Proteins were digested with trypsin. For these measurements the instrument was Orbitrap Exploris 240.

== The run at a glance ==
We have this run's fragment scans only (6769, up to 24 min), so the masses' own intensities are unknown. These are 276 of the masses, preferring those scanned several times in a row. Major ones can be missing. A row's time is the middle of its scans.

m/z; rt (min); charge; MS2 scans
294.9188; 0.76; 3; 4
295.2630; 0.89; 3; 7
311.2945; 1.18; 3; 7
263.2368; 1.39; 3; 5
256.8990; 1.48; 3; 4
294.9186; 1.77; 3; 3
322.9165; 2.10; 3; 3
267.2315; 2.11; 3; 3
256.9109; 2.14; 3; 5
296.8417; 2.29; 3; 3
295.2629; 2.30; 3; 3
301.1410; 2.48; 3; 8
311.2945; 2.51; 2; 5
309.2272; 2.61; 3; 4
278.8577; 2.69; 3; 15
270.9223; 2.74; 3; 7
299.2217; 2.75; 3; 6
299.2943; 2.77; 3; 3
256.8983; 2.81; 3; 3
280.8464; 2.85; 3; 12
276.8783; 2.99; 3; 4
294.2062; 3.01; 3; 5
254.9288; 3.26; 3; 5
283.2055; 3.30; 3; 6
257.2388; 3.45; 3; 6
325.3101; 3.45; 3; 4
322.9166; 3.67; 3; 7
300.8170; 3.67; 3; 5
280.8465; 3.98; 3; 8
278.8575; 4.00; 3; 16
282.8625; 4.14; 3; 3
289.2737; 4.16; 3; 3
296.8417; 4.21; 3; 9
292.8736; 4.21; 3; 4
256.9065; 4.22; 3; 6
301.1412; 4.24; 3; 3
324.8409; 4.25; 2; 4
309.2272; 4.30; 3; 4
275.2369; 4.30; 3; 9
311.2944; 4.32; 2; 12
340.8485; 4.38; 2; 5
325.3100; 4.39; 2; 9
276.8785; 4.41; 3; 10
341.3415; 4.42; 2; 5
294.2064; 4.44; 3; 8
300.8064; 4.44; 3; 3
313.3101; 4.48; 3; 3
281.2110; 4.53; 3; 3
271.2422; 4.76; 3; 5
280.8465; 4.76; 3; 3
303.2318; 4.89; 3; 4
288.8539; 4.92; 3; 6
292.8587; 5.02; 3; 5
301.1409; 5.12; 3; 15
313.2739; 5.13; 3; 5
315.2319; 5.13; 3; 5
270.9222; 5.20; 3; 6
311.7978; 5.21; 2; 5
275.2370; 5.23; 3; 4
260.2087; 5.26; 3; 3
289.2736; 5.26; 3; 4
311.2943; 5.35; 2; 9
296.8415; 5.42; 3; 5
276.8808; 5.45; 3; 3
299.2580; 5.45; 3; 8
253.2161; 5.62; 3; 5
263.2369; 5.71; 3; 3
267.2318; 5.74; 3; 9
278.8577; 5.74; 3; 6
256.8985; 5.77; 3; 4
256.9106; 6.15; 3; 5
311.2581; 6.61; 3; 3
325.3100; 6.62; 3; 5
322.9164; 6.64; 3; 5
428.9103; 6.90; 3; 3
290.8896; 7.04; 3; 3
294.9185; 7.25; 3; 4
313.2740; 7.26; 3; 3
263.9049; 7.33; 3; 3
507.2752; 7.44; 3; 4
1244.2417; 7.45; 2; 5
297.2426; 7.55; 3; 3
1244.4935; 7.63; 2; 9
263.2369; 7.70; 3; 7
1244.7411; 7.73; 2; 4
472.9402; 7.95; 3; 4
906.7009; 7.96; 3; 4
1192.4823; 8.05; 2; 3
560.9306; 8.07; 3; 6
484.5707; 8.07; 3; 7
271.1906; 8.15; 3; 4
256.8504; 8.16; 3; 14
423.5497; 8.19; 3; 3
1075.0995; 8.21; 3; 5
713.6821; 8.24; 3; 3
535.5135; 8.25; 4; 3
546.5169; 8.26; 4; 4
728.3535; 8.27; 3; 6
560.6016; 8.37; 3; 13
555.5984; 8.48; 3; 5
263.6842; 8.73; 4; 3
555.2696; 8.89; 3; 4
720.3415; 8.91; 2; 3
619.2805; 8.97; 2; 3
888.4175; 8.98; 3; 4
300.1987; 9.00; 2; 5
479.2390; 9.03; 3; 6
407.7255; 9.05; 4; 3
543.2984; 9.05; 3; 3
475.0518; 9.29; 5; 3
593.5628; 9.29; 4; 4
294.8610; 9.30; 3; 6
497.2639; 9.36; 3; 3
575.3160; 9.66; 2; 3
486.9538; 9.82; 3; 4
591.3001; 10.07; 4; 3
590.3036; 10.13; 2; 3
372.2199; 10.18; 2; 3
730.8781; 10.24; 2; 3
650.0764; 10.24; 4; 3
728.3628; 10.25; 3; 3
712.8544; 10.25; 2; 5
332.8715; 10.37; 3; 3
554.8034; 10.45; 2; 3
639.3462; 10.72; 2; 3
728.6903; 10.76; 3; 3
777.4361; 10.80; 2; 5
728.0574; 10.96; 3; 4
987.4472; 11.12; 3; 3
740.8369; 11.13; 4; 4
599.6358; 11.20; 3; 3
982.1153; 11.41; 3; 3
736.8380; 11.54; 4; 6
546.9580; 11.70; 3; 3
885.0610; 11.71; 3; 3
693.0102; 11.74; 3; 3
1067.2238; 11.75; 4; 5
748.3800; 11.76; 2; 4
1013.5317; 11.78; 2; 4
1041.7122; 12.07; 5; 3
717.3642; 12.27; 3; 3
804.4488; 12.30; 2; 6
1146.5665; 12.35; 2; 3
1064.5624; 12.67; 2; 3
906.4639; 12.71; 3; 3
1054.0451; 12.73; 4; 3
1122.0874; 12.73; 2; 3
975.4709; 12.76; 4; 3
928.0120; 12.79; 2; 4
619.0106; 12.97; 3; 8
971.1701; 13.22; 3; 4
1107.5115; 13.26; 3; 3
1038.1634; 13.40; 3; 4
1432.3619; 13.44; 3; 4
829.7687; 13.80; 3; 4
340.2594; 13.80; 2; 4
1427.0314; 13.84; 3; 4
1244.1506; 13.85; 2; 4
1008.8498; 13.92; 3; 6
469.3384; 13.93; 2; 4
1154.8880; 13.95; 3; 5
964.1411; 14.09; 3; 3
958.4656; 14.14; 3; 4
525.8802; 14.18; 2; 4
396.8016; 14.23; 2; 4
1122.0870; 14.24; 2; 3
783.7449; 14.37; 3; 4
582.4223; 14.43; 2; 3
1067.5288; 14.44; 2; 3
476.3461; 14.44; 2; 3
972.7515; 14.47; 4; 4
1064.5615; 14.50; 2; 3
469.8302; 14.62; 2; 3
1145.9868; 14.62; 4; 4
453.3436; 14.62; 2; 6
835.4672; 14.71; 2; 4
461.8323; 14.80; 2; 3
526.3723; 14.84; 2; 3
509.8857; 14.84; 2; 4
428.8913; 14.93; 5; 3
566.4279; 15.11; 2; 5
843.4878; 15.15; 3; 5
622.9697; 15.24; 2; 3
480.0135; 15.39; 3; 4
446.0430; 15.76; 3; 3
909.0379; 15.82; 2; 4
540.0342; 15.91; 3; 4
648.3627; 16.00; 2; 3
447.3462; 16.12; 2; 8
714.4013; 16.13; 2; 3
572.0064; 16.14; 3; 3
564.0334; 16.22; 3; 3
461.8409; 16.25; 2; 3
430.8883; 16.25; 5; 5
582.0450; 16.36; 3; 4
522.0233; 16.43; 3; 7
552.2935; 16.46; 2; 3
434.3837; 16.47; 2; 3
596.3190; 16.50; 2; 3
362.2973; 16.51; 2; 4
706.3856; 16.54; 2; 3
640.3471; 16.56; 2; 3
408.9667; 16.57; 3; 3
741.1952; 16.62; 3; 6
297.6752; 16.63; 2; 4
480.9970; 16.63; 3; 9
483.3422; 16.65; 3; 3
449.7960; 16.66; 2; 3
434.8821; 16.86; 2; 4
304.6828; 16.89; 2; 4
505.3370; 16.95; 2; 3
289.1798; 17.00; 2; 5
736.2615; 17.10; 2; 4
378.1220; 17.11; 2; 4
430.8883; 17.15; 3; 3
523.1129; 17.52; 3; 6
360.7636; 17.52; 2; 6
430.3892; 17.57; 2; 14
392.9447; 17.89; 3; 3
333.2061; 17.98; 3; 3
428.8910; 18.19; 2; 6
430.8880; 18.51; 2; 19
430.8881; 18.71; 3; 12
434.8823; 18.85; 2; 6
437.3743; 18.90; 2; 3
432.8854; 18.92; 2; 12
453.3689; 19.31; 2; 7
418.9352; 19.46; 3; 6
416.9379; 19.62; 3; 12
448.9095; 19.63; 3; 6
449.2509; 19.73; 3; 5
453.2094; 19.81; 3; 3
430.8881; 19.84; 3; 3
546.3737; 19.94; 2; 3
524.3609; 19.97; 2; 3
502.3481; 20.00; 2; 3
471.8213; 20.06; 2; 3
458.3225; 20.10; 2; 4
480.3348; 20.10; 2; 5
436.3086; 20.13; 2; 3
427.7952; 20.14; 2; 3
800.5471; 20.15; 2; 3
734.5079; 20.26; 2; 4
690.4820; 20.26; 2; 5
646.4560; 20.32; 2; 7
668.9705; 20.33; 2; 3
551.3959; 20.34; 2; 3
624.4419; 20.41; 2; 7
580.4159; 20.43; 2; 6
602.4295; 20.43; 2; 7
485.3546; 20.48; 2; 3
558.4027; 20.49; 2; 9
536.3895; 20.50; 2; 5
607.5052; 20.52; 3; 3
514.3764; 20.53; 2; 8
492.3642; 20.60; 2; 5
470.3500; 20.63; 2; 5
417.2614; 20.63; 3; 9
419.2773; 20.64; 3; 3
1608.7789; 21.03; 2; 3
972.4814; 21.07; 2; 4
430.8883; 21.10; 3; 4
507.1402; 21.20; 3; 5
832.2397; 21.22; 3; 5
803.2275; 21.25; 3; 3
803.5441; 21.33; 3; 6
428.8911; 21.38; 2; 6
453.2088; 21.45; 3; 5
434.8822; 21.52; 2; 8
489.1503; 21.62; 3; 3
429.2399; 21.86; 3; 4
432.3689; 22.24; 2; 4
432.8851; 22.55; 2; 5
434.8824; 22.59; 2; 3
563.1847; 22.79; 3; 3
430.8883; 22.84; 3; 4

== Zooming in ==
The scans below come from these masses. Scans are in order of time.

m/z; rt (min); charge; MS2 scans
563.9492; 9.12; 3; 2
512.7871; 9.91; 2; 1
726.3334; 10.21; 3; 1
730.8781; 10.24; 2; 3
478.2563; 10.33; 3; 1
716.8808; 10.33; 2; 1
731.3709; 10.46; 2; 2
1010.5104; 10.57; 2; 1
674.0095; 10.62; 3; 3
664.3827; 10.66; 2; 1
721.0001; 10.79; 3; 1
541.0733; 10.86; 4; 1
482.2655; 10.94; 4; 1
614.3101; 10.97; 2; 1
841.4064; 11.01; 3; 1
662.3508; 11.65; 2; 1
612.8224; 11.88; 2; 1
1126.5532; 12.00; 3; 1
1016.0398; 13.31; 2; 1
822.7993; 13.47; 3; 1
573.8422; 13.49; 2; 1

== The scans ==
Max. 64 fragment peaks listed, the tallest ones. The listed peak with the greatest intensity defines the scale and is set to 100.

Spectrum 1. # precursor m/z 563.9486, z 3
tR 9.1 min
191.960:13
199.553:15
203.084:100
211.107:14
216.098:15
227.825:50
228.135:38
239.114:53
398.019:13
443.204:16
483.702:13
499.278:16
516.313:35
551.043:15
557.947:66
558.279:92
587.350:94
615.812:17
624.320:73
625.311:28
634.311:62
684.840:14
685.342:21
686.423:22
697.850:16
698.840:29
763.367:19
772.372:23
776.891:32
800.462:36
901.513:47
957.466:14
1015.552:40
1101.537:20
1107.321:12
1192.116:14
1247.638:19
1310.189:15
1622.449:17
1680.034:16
Best match: HTGFPGGIRETNFEK - probable
Assigned peaks: 216.098 int TN; 228.135 int GGI; 239.114 b2; 443.204 b4; 557.947 parent-18(3+); 558.279 parent-17(3+); 615.812 y11-17(2+); 624.320 y11(2+); 625.311 b12-18(2+); 634.311 b12(2+); 697.850 y12(2+); 698.840 b13-18(2+); 763.367 b14-18(2+); 772.372 b14(2+); 776.891 y14(2+); 1247.638 y11

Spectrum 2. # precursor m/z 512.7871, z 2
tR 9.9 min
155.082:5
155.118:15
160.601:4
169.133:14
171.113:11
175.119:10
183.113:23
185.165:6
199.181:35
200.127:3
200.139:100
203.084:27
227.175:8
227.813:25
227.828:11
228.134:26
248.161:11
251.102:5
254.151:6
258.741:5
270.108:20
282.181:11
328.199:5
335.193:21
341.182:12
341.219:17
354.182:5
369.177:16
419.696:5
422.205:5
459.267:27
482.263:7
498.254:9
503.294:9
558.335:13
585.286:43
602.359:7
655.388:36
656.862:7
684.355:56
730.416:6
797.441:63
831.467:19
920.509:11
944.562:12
Best match: NLLVSYSTK - secure
Assigned peaks: 199.181 int LL-28; 200.139 a2; 227.175 int LL; 228.134 b2; 248.161 y2; 251.102 int SY; 335.193 y3; 341.219 b3; 498.254 y4; 585.286 y5; 684.355 y6; 797.441 y7

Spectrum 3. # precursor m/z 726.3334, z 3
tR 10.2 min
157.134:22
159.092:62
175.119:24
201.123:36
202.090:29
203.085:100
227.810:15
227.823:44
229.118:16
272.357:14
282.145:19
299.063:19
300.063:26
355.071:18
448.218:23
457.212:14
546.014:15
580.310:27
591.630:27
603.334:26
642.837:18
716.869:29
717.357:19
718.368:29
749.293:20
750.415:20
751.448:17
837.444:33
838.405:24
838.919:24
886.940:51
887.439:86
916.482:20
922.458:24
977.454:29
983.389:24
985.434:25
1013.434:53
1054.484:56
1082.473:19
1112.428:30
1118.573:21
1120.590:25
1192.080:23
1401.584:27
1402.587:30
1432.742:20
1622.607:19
Best match: DTDRM[Oxidation]NYAEVESGIGAYAAK - probable
Assigned peaks: 201.123 y2-17; 282.145 y6-17(2+); 580.310 y6; 749.293 b6; 750.415 y8; 837.444 y9; 983.389 b8; 1112.428 b9

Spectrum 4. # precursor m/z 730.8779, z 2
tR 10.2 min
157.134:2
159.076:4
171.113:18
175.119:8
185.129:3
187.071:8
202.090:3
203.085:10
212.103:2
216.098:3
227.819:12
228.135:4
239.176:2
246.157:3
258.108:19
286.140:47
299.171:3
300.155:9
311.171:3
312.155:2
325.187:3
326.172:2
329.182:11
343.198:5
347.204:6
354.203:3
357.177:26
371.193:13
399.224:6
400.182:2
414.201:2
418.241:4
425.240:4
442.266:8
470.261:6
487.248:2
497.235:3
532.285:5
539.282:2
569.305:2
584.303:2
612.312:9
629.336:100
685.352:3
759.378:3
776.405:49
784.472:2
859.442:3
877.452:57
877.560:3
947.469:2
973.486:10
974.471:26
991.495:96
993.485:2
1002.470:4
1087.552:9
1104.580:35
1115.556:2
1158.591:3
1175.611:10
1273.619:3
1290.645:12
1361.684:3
Best match: VADALNTFPNATAR - secure
Assigned peaks: 157.134 int AL-28; 159.076 int AD-28; 171.113 b2; 175.119 y1; 185.129 int AL; 187.071 int AD; 212.103 int PN; 216.098 int NT; 228.135 int LN; 246.157 y2; 258.108 int ADA; 286.140 b3; 299.171 int ALN; 300.155 int DAL; 329.182 a4; 347.204 y3; 357.177 b4; 371.193 int ADAL; 414.201 int DALN; 418.241 y4; 442.266 a5; 470.261 b5; 487.248 y9-18(2+); 532.285 y5; 584.303 b6; 612.312 y6-17; 629.336 y6; 685.352 b7; 759.378 y7-17; 776.405 y7; 859.442 y8-18; 877.452 y8; 973.486 y9-18; 974.471 y9-17; 991.495 y9; 1087.552 y10-17; 1104.580 y10; 1158.591 y11-17; 1175.611 y11; 1273.619 y12-17; 1290.645 y12; 1361.684 y13

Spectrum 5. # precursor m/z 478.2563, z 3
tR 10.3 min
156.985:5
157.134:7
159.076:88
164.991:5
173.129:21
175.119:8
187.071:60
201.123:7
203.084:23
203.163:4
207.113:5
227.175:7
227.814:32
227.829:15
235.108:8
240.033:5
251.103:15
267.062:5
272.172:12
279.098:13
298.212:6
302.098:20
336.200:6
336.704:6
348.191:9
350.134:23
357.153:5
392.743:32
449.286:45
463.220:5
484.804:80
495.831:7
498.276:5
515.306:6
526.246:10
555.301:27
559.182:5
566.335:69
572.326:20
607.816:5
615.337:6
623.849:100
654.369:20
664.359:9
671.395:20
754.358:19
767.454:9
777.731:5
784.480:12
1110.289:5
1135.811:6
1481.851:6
Best match: DADYALLVGSRPR - secure
Assigned peaks: 159.076 a2; 175.119 y1; 187.071 b2; 207.113 int YA-28; 227.175 int LL; 235.108 int YA; 251.103 int DY-28; 272.172 y2; 279.098 int DY; 298.212 int ALL; 302.098 b3; 336.200 y6(2+); 348.191 int YAL; 350.134 int ADY; 392.743 y7(2+); 449.286 y8(2+); 463.220 int DYAL; 484.804 y9(2+); 498.276 y4-17; 515.306 y4; 555.301 y5-17; 566.335 y10(2+); 572.326 y5; 615.337 y11-17(2+); 623.849 y11(2+); 654.369 y6-17; 671.395 y6; 767.454 y7-17; 784.480 y7

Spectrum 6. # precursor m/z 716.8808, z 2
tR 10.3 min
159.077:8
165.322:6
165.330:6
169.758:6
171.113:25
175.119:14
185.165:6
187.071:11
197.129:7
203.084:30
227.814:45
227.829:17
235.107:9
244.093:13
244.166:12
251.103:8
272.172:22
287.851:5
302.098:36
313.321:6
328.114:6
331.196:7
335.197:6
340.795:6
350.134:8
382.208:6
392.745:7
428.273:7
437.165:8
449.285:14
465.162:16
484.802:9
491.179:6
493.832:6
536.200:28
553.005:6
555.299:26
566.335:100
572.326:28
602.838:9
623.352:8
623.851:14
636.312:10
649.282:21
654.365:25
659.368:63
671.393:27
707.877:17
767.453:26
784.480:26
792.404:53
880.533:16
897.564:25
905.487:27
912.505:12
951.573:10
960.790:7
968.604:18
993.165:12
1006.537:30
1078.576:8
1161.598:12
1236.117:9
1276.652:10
The same neutral mass as scan 5, in a different charge state and at about the same time. Shared peaks include scan 5's y5, y6, y7, y7(2+), y8(2+), y9(2+), y10(2+) and y11(2+).
Best match: DADYALLVGSRPR - secure
Assigned peaks: 159.077 a2; 175.119 y1; 187.071 b2; 235.107 int YA; 272.172 y2; 302.098 b3; 350.134 int ADY; 392.745 y7(2+); 428.273 y3; 437.165 a4; 449.285 y8(2+); 465.162 b4; 484.802 y9(2+); 536.200 b5; 555.299 y5-17; 566.335 y10(2+); 572.326 y5; 623.851 y11(2+); 649.282 b6; 654.365 y6-17; 659.368 y12(2+); 671.393 y6; 707.877 parent-18(2+); 767.453 y7-17; 784.480 y7; 880.533 y8-17; 897.564 y8; 951.573 y9-17; 968.604 y9; 1161.598 b11

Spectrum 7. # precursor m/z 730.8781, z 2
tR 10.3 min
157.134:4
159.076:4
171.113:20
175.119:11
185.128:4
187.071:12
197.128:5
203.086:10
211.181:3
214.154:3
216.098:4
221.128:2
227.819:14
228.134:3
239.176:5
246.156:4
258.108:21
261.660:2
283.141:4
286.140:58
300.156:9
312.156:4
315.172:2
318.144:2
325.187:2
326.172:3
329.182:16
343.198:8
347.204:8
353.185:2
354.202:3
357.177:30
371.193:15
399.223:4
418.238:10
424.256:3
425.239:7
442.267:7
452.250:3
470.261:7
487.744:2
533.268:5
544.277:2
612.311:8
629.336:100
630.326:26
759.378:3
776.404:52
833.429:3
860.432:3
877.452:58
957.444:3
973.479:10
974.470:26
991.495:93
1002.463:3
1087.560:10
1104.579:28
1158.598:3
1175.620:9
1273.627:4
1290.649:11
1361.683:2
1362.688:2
Same precursor as scan 4 and at about the same time. The peaks in common include that scan's y6, y7, y8, y9, y10, y11, y12 and y13.
Best match: VADALNTFPNATAR - secure
Assigned peaks: 157.134 int AL-28; 159.076 int AD-28; 171.113 b2; 175.119 y1; 185.128 int AL; 187.071 int AD; 216.098 int NT; 228.134 int LN; 246.156 y2; 258.108 int ADA; 283.141 int PNA; 286.140 b3; 300.156 int DAL; 329.182 a4; 347.204 y3; 357.177 b4; 371.193 int ADAL; 418.238 y4; 442.267 a5; 452.250 b5-18; 470.261 b5; 544.277 y10-17(2+); 612.311 y6-17; 629.336 y6; 759.378 y7-17; 776.404 y7; 860.432 y8-17; 877.452 y8; 973.479 y9-18; 974.470 y9-17; 991.495 y9; 1087.560 y10-17; 1104.579 y10; 1158.598 y11-17; 1175.620 y11; 1273.627 y12-17; 1290.649 y12; 1361.683 y13; 1362.688 y13 13C

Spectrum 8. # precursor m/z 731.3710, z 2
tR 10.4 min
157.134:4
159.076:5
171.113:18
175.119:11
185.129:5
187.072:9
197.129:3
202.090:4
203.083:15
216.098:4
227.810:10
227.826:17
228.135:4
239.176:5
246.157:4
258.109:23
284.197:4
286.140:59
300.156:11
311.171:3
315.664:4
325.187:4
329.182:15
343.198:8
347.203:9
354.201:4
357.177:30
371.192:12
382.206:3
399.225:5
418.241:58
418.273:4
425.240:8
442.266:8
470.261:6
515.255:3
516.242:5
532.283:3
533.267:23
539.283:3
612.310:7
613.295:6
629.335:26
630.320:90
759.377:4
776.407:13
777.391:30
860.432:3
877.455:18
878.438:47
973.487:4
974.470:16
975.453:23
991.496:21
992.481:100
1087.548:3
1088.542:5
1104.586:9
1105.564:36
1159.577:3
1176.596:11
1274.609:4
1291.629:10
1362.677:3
Compared with scan 7, this peptide measures about 0.99 Da heavier. Recurring here: scan 7's b2, b3, b4, b5, y1, y2, y3 and y4. Moved by the same mass: scan 7's y6 to 630.320, y7 to 777.391, y8 to 878.438, y9 to 992.481, y10 to 1105.564.
Best match: VADALNTFPN[Deamidated]ATAR - secure
Assigned peaks: 157.134 int AL-28; 159.076 int AD-28; 171.113 b2; 175.119 y1; 185.129 int AL; 187.072 int AD; 216.098 int NT; 228.135 int LN; 246.157 y2; 258.109 int ADA; 286.140 b3; 300.156 int DAL; 329.182 a4; 347.203 y3; 357.177 b4; 371.192 int ADAL; 418.241 y4; 442.266 a5; 470.261 b5; 515.255 y5-18; 516.242 y5-17; 533.267 y5; 612.310 y6-18; 613.295 y6-17; 630.320 y6; 759.377 y7-18; 777.391 y7; 860.432 y8-18; 878.438 y8; 974.470 y9-18; 975.453 y9-17; 992.481 y9; 1087.548 y10-18; 1088.542 y10-17; 1105.564 y10; 1159.577 y11-17; 1176.596 y11; 1274.609 y12-17; 1291.629 y12; 1362.677 y13

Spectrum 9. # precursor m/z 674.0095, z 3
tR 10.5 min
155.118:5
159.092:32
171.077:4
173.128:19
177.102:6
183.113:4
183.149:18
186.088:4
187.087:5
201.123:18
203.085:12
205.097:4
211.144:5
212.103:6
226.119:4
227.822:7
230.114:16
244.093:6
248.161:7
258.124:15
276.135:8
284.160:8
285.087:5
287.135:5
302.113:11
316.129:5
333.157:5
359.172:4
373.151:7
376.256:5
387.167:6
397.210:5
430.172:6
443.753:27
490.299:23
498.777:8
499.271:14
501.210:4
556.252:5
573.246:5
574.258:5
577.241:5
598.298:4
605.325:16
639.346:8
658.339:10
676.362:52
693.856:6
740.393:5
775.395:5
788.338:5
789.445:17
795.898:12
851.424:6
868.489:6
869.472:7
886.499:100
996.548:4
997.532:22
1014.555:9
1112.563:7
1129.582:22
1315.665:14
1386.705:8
Best match: LSTQGFAWDQPIADNKTK - secure
Assigned peaks: 159.092 W immonium; 173.128 a2; 177.102 int GF-28; 183.113 b2-18; 183.149 int PI-28; 186.088 int QG; 201.123 b2; 205.097 int GF; 211.144 int PI; 212.103 int TQ-18; 226.119 int QP; 230.114 int TQ; 244.093 int DQ; 248.161 y2; 258.124 int AW; 276.135 int GFA; 284.160 b3-18; 287.135 int TQG; 302.113 int WD; 333.157 int QGF; 373.151 int AWD; 376.256 y3; 397.210 int PIAD; 430.172 int WDQ; 443.753 y8(2+); 490.299 y4; 498.777 y9-18(2+); 499.271 y9-17(2+); 501.210 int AWDQ; 605.325 y5; 639.346 int PIADNK; 658.339 y11(2+); 676.362 y6; 693.856 y12(2+); 789.445 y7; 795.898 y14(2+); 851.424 y15-17(2+); 868.489 y8-18; 869.472 y8-17; 886.499 y8; 996.548 y9-18; 997.532 y9-17; 1014.555 y9; 1112.563 y10-17; 1129.582 y10; 1315.665 y11; 1386.705 y12

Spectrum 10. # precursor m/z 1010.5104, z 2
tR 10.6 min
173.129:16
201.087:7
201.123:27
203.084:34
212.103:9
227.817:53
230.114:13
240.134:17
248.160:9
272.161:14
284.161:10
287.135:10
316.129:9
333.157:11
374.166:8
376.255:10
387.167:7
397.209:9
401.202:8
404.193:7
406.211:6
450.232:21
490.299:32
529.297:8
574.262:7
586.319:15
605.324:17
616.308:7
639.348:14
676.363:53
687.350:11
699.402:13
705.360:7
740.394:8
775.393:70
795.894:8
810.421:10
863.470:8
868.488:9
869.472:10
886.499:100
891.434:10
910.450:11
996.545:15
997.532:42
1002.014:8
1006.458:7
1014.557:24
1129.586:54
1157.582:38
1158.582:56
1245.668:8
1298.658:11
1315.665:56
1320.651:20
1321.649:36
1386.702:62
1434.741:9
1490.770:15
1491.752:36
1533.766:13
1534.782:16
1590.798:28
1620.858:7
Same neutral mass as scan 9, at another charge and at about the same time. Shared peaks include scan 9's y5, y6, y8, y9, y10, y11, y12 and y14(2+).
Best match: LSTQGFAWDQPIADNKTK - secure
Assigned peaks: 173.129 a2; 201.123 b2; 212.103 int TQ-18; 230.114 int TQ; 248.160 y2; 284.161 b3-18; 287.135 int TQG; 333.157 int QGF; 374.166 int STQG; 376.255 y3; 397.209 int PIAD; 404.193 int QGFA; 490.299 y4; 605.324 y5; 616.308 b6-18; 639.348 int PIADNK; 676.363 y6; 687.350 b7-18; 705.360 b7; 795.894 y14(2+); 868.488 y8-18; 869.472 y8-17; 886.499 y8; 891.434 b8; 910.450 y16(2+); 996.545 y9-18; 997.532 y9-17; 1006.458 b9; 1014.557 y9; 1129.586 y10; 1315.665 y11; 1386.702 y12; 1533.766 y13; 1534.782 y13 13C; 1590.798 y14

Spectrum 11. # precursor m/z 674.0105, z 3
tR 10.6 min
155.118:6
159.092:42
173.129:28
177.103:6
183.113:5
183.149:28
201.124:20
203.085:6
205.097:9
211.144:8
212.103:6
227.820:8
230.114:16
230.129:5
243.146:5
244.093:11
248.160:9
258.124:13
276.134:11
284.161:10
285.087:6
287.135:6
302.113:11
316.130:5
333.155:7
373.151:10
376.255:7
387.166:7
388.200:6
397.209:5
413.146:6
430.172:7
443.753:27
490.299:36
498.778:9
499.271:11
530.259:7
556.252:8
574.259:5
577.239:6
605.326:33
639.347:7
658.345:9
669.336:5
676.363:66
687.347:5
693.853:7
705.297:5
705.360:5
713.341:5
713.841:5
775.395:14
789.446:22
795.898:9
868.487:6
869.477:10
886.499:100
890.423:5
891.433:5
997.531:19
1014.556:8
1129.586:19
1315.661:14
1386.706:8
Same precursor as scan 9 and at about the same time. The peaks in common include scan 9's y8, y8(2+), y9, y10, y11, y12, y12(2+) and y14(2+).
Best match: LSTQGFAWDQPIADNKTK - secure
Assigned peaks: 159.092 W immonium; 173.129 a2; 177.103 int GF-28; 183.113 b2-18; 183.149 int PI-28; 201.124 b2; 205.097 int GF; 211.144 int PI; 212.103 int TQ-18; 230.114 int TQ; 230.129 int AW-28; 243.146 int NK; 244.093 int DQ; 248.160 y2; 258.124 int AW; 276.134 int GFA; 284.161 b3-18; 287.135 int TQG; 302.113 int WD; 333.155 int QGF; 373.151 int AWD; 376.255 y3; 397.209 int PIAD; 430.172 int WDQ; 443.753 y8(2+); 490.299 y4; 498.778 y9-18(2+); 499.271 y9-17(2+); 605.326 y5; 639.347 int PIADNK; 676.363 y6; 687.347 b7-18; 693.853 y12(2+); 705.360 b7; 789.446 y7; 795.898 y14(2+); 868.487 y8-18; 869.477 y8-17; 886.499 y8; 891.433 b8; 997.531 y9-17; 1014.556 y9; 1129.586 y10; 1315.661 y11; 1386.706 y12

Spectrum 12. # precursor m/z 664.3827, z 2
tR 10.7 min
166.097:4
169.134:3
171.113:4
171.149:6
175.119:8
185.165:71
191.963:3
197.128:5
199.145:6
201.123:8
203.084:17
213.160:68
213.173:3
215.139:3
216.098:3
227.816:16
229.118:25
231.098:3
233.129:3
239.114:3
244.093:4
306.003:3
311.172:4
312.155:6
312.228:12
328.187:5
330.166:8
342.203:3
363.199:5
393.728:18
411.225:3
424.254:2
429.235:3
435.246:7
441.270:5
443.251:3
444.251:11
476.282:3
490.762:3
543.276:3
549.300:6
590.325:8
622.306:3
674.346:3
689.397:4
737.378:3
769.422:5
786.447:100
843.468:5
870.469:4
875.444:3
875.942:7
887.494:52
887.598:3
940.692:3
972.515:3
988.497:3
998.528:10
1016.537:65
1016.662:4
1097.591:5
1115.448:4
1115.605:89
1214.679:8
Best match: IVVETPVNLTSR - secure
Assigned peaks: 169.134 int PV-28; 171.149 int VV-28; 175.119 y1; 185.165 a2; 197.128 int PV; 199.145 int VV; 201.123 int VE-28; 213.160 b2; 215.139 int LT; 229.118 int VE; 231.098 int ET; 311.172 int PVN; 312.155 int VET-18; 312.228 b3; 328.187 int VVE; 330.166 int VET; 363.199 y3; 393.728 y7(2+); 424.254 int PVNL; 429.235 int VVET; 435.246 y8-18(2+); 441.270 b4; 444.251 y8(2+); 476.282 y4; 549.300 y10-18(2+); 590.325 y5; 689.397 y6; 769.422 y7-17; 786.447 y7; 870.469 y8-17; 887.494 y8; 998.528 y9-18; 1016.537 y9; 1097.591 y10-18; 1115.605 y10; 1214.679 y11

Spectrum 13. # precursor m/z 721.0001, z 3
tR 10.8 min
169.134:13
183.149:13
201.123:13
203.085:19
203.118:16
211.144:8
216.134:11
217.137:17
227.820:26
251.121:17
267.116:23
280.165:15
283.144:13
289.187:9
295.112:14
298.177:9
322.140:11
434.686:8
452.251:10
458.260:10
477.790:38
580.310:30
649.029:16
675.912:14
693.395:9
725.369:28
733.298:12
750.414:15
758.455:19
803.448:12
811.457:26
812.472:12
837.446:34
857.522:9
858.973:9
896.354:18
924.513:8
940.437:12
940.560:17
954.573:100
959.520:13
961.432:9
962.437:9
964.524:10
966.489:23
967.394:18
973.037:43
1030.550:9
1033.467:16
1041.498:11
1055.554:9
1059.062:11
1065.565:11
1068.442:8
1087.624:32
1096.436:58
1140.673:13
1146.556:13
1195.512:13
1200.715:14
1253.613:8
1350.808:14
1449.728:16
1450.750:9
Against scan 3, the neutral mass is about 16.00 Da lighter. Shared peaks include scan 3's y6, y8 and y9. Shifted by that mass: scan 3's b6 to 733.298, b8 to 967.394, b9 to 1096.436.
Best match: DTDRMNYAEVESGIGAYAAK - secure
Assigned peaks: 201.123 y2-17; 289.187 y3; 452.251 y4; 580.310 y6; 693.395 y7; 733.298 b6; 750.414 y8; 837.446 y9; 896.354 b7; 966.489 y10; 967.394 b8; 1065.565 y11; 1068.442 a9; 1096.436 b9; 1195.512 b10
Probably mixed in: ISKEFYGDPNQYNKIFEANRPLLK (4+, m/z 721.88): 458.260 b4; 940.437 b8; 940.560 y8; 1087.624 y9; 1200.715 y10

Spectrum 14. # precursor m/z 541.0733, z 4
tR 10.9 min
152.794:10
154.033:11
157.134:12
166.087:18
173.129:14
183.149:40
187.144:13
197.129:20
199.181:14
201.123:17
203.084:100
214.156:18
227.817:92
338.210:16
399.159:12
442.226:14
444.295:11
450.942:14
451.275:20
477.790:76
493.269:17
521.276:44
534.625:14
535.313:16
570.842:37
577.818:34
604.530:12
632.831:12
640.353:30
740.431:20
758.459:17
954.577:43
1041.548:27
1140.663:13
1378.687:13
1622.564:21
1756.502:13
Best match: GLKAEALGAPISVPVGEKVLGR - probable
Assigned peaks: 444.295 y4; 450.942 y13(3+); 451.275 y13(3+) 13C; 477.790 y9(2+); 570.842 y11(2+); 740.431 b8; 758.459 y7; 954.577 y9; 1140.663 y11

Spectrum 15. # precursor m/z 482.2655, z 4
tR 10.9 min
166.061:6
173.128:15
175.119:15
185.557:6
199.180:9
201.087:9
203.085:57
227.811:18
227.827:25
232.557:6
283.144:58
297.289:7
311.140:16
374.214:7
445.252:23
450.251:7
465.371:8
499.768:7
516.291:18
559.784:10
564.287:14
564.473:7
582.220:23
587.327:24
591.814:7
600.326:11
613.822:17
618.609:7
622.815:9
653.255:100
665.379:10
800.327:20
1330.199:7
Best match: RAELEKAEAEVLAAAQAR - secure
Assigned peaks: 175.119 y1; 374.214 y3; 445.252 y4; 499.768 b9(2+); 516.291 y5; 564.287 b10(2+); 587.327 y6; 591.814 y12-17(2+); 600.326 y12(2+); 613.822 b11(2+)

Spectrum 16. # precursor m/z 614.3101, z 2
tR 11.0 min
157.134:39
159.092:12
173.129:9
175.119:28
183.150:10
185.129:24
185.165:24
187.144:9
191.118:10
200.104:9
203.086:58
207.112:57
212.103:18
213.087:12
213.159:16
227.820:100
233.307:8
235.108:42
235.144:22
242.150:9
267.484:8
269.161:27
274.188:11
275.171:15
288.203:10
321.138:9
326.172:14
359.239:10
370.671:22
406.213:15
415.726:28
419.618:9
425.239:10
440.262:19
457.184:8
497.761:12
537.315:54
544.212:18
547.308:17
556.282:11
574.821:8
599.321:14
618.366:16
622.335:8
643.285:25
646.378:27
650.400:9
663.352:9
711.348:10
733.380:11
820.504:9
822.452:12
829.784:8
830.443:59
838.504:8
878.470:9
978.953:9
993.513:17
Best match: AYYPDLVMAGK - favoured
Assigned peaks: 207.112 a2; 235.108 b2; 275.171 y3; 326.172 int PDL; 406.213 y4; 415.726 y8(2+); 425.239 int PDLV; 556.282 int PDLVM; 618.366 y6; 830.443 y8; 993.513 y9

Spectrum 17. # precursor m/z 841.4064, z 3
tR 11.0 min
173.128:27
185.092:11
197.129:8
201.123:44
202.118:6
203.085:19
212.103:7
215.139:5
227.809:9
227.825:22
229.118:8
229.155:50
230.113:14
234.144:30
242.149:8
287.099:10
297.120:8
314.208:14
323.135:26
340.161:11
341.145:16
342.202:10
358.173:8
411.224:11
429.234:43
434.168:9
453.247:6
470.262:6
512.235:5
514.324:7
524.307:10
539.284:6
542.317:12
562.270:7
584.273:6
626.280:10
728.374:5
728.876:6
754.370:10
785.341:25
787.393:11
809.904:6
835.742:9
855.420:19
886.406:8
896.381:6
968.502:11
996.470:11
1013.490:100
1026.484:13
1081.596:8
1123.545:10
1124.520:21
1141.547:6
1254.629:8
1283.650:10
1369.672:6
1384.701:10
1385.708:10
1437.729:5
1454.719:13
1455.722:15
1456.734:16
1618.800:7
Best match: QTQIN[Deamidated]GNFYATSDLITKNYDSK - probable; or QTQINGN[Deamidated]FYATSDLITKNYDSK - outside chance
Localization is not certain.
Assigned peaks (first sequence): 202.118 a2; 212.103 b2-18; 230.113 b2; 234.144 y2; 287.099 int N[Deamidated]GN; 340.161 b3-18; 341.145 b3-17; 342.202 int DLI; 358.173 b3; 429.234 int SDLI; 434.168 int N[Deamidated]GNF; 453.247 b4-18; 512.235 y4; 626.280 y5; 728.374 y13(2+); 728.876 y13(2+) 13C; 754.370 y6; 809.904 y14(2+); 835.742 parent-17(3+); 855.420 y7; 886.406 b8-18; 968.502 y8; 1026.484 y18(2+); 1081.596 y9; 1283.650 y11; 1384.701 y12; 1385.708 y12 13C; 1437.729 y13-18; 1455.722 y13; 1456.734 y13 13C; 1618.800 y14

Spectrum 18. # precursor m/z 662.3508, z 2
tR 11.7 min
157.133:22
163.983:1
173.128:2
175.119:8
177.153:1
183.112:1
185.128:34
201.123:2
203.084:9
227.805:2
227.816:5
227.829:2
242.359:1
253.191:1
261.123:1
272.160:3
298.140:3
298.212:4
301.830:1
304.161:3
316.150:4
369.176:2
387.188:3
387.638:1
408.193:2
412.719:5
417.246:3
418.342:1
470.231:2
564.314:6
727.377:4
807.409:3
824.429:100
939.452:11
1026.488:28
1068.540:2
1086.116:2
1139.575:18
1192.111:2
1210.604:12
Best match: IALSDPYFIER - secure
Assigned peaks: 157.133 a2; 173.128 int LS-28; 175.119 y1; 183.112 int LS-18; 185.128 b2; 201.123 int LS; 261.123 int PY; 272.160 int ALS; 298.140 int LSD-18; 298.212 b3; 304.161 y2; 316.150 int LSD; 387.188 int ALSD; 408.193 int PYF; 412.719 y6(2+); 417.246 y3; 470.231 y7(2+); 564.314 y4; 727.377 y5; 807.409 y6-17; 824.429 y6; 939.452 y7; 1026.488 y8; 1139.575 y9; 1210.604 y10

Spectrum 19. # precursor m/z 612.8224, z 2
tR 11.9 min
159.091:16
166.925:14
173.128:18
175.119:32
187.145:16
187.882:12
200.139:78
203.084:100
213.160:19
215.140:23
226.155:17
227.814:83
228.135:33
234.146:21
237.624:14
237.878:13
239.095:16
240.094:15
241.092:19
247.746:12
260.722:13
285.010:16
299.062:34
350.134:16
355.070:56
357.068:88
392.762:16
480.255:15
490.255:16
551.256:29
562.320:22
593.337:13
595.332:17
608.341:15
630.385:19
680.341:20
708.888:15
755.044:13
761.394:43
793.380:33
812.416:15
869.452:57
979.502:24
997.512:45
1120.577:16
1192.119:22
Best match: NIQFEIGRTF - probable
Assigned peaks: 200.139 a2; 228.135 b2; 480.255 y4; 490.255 y8-18(2+); 593.337 y5; 869.452 y7; 979.502 y8-18; 997.512 y8

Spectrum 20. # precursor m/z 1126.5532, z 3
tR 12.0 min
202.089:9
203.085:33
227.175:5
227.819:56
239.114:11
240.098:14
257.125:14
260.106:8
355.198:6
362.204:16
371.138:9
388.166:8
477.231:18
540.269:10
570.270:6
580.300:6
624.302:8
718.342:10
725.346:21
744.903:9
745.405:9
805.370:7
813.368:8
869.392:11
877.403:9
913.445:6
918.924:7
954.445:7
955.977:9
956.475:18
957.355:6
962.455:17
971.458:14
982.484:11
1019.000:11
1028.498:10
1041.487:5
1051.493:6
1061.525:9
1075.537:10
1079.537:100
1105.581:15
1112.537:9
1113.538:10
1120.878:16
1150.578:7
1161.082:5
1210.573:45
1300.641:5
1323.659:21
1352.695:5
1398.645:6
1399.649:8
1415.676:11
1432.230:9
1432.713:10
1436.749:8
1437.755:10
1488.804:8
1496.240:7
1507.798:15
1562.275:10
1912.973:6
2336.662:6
Best match: QQMQGTGVEVSRNPDGSVALIMPGSITFDTNK - probable
Assigned peaks: 227.175 int LI; 239.114 b2-18; 240.098 b2-17; 257.125 b2; 260.106 int QM; 355.198 int PGSI; 362.204 y3; 371.138 b3-17; 388.166 b3; 477.231 y4; 540.269 y10(2+); 624.302 y5; 725.346 y6; 805.370 b15-18(2+); 813.368 b8-17; 877.403 b17-18(2+); 962.455 b19-18(2+); 971.458 b19(2+); 982.484 y9; 1019.000 b20-18(2+); 1061.525 y10-18; 1075.537 b21-18(2+); 1079.537 y10; 1120.878 parent-17(3+); 1210.573 y11; 1323.659 y12; 1352.695 y26(2+); 1398.645 b13-17; 1399.649 b13-17 13C; 1415.676 b13; 1436.749 y13; 1437.755 y13 13C; 1507.798 y14

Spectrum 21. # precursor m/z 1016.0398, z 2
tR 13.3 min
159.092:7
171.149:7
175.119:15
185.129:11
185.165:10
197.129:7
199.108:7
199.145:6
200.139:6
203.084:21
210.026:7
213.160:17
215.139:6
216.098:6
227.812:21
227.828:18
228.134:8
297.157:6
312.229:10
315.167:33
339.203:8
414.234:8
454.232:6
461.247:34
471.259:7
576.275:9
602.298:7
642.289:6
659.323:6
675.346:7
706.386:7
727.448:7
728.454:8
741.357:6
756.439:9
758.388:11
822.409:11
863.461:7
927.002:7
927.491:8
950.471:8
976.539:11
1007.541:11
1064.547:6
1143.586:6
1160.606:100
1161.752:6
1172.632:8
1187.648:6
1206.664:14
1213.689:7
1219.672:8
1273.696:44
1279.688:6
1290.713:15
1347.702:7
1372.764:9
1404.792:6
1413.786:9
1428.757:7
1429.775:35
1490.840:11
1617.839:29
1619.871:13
Best match: SNLVGMGVLPLQFVDGQTR - secure
Assigned peaks: 175.119 y1; 185.165 int LV-28; 200.139 int NL-28; 213.160 int LV; 228.134 int NL; 297.157 b3-18; 315.167 b3; 339.203 int PLQ; 414.234 b4; 454.232 b5-17; 461.247 y4; 471.259 b5; 576.275 y5; 602.298 b6; 642.289 b7-17; 659.323 b7; 675.346 y6; 706.386 y13-18(2+); 741.357 b8-17; 758.388 b8; 822.409 y7; 950.471 y8; 1007.541 parent-17(2+); 1143.586 y10-17; 1160.606 y10; 1273.696 y11; 1372.764 y12; 1429.775 y13; 1617.839 y15

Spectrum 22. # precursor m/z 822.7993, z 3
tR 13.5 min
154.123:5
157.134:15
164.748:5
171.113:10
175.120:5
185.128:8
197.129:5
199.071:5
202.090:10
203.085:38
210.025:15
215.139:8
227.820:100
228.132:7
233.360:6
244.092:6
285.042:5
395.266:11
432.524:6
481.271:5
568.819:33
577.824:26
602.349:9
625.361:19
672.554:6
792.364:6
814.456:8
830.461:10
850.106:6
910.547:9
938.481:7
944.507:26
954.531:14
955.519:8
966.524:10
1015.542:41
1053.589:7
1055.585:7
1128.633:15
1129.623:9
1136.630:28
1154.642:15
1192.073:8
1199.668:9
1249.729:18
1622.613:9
Best match: AVVDGLKGDVVTLALANDINEIVK - probable
Assigned peaks: 157.134 int LA-28; 171.113 b2; 185.128 int LA; 197.129 int TL-18; 215.139 int TL; 228.132 int IN; 244.092 int NE; 568.819 b12-18(2+); 577.824 b12(2+); 602.349 y5; 625.361 b13-18(2+); 830.461 y7; 944.507 y8; 954.531 b10; 1015.542 y9; 1053.589 b11; 1128.633 y10; 1136.630 b12-18; 1154.642 b12; 1199.668 y11; 1249.729 b13-18

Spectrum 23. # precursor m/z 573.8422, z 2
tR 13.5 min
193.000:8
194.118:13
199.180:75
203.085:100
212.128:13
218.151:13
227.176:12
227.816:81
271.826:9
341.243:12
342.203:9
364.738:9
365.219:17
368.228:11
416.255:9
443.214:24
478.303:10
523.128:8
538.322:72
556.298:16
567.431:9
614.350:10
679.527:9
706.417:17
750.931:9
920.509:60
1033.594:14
Best match: LIDVIDIFAK - secure
Assigned peaks: 199.180 a2; 218.151 y2; 227.176 b2; 342.203 b3; 365.219 y3; 443.214 int DVID; 478.303 y4; 706.417 y6; 920.509 y8; 1033.594 y9

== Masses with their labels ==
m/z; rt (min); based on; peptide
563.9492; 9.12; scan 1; HTGFPGGIRETNFEK
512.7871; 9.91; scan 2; NLLVSYSTK
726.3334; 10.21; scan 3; DTDRM[Oxidation]NYAEVESGIGAYAAK
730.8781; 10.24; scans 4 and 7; VADALNTFPNATAR
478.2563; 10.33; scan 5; DADYALLVGSRPR
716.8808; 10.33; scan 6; DADYALLVGSRPR
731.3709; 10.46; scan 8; VADALNTFPN[Deamidated]ATAR
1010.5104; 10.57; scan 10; LSTQGFAWDQPIADNKTK
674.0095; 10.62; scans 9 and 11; LSTQGFAWDQPIADNKTK
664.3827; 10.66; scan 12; IVVETPVNLTSR
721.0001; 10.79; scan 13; DTDRMNYAEVESGIGAYAAK
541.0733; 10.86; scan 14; GLKAEALGAPISVPVGEKVLGR
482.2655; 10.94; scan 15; RAELEKAEAEVLAAAQAR
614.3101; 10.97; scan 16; AYYPDLVMAGK (uncertain)
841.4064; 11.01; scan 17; QTQIN[Deamidated]GNFYATSDLITKNYDSK (site uncertain)
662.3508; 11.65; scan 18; IALSDPYFIER
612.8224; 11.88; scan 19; NIQFEIGRTF
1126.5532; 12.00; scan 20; QQMQGTGVEVSRNPDGSVALIMPGSITFDTNK
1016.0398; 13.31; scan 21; SNLVGMGVLPLQFVDGQTR
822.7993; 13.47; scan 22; AVVDGLKGDVVTLALANDINEIVK
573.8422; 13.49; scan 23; LIDVIDIFAK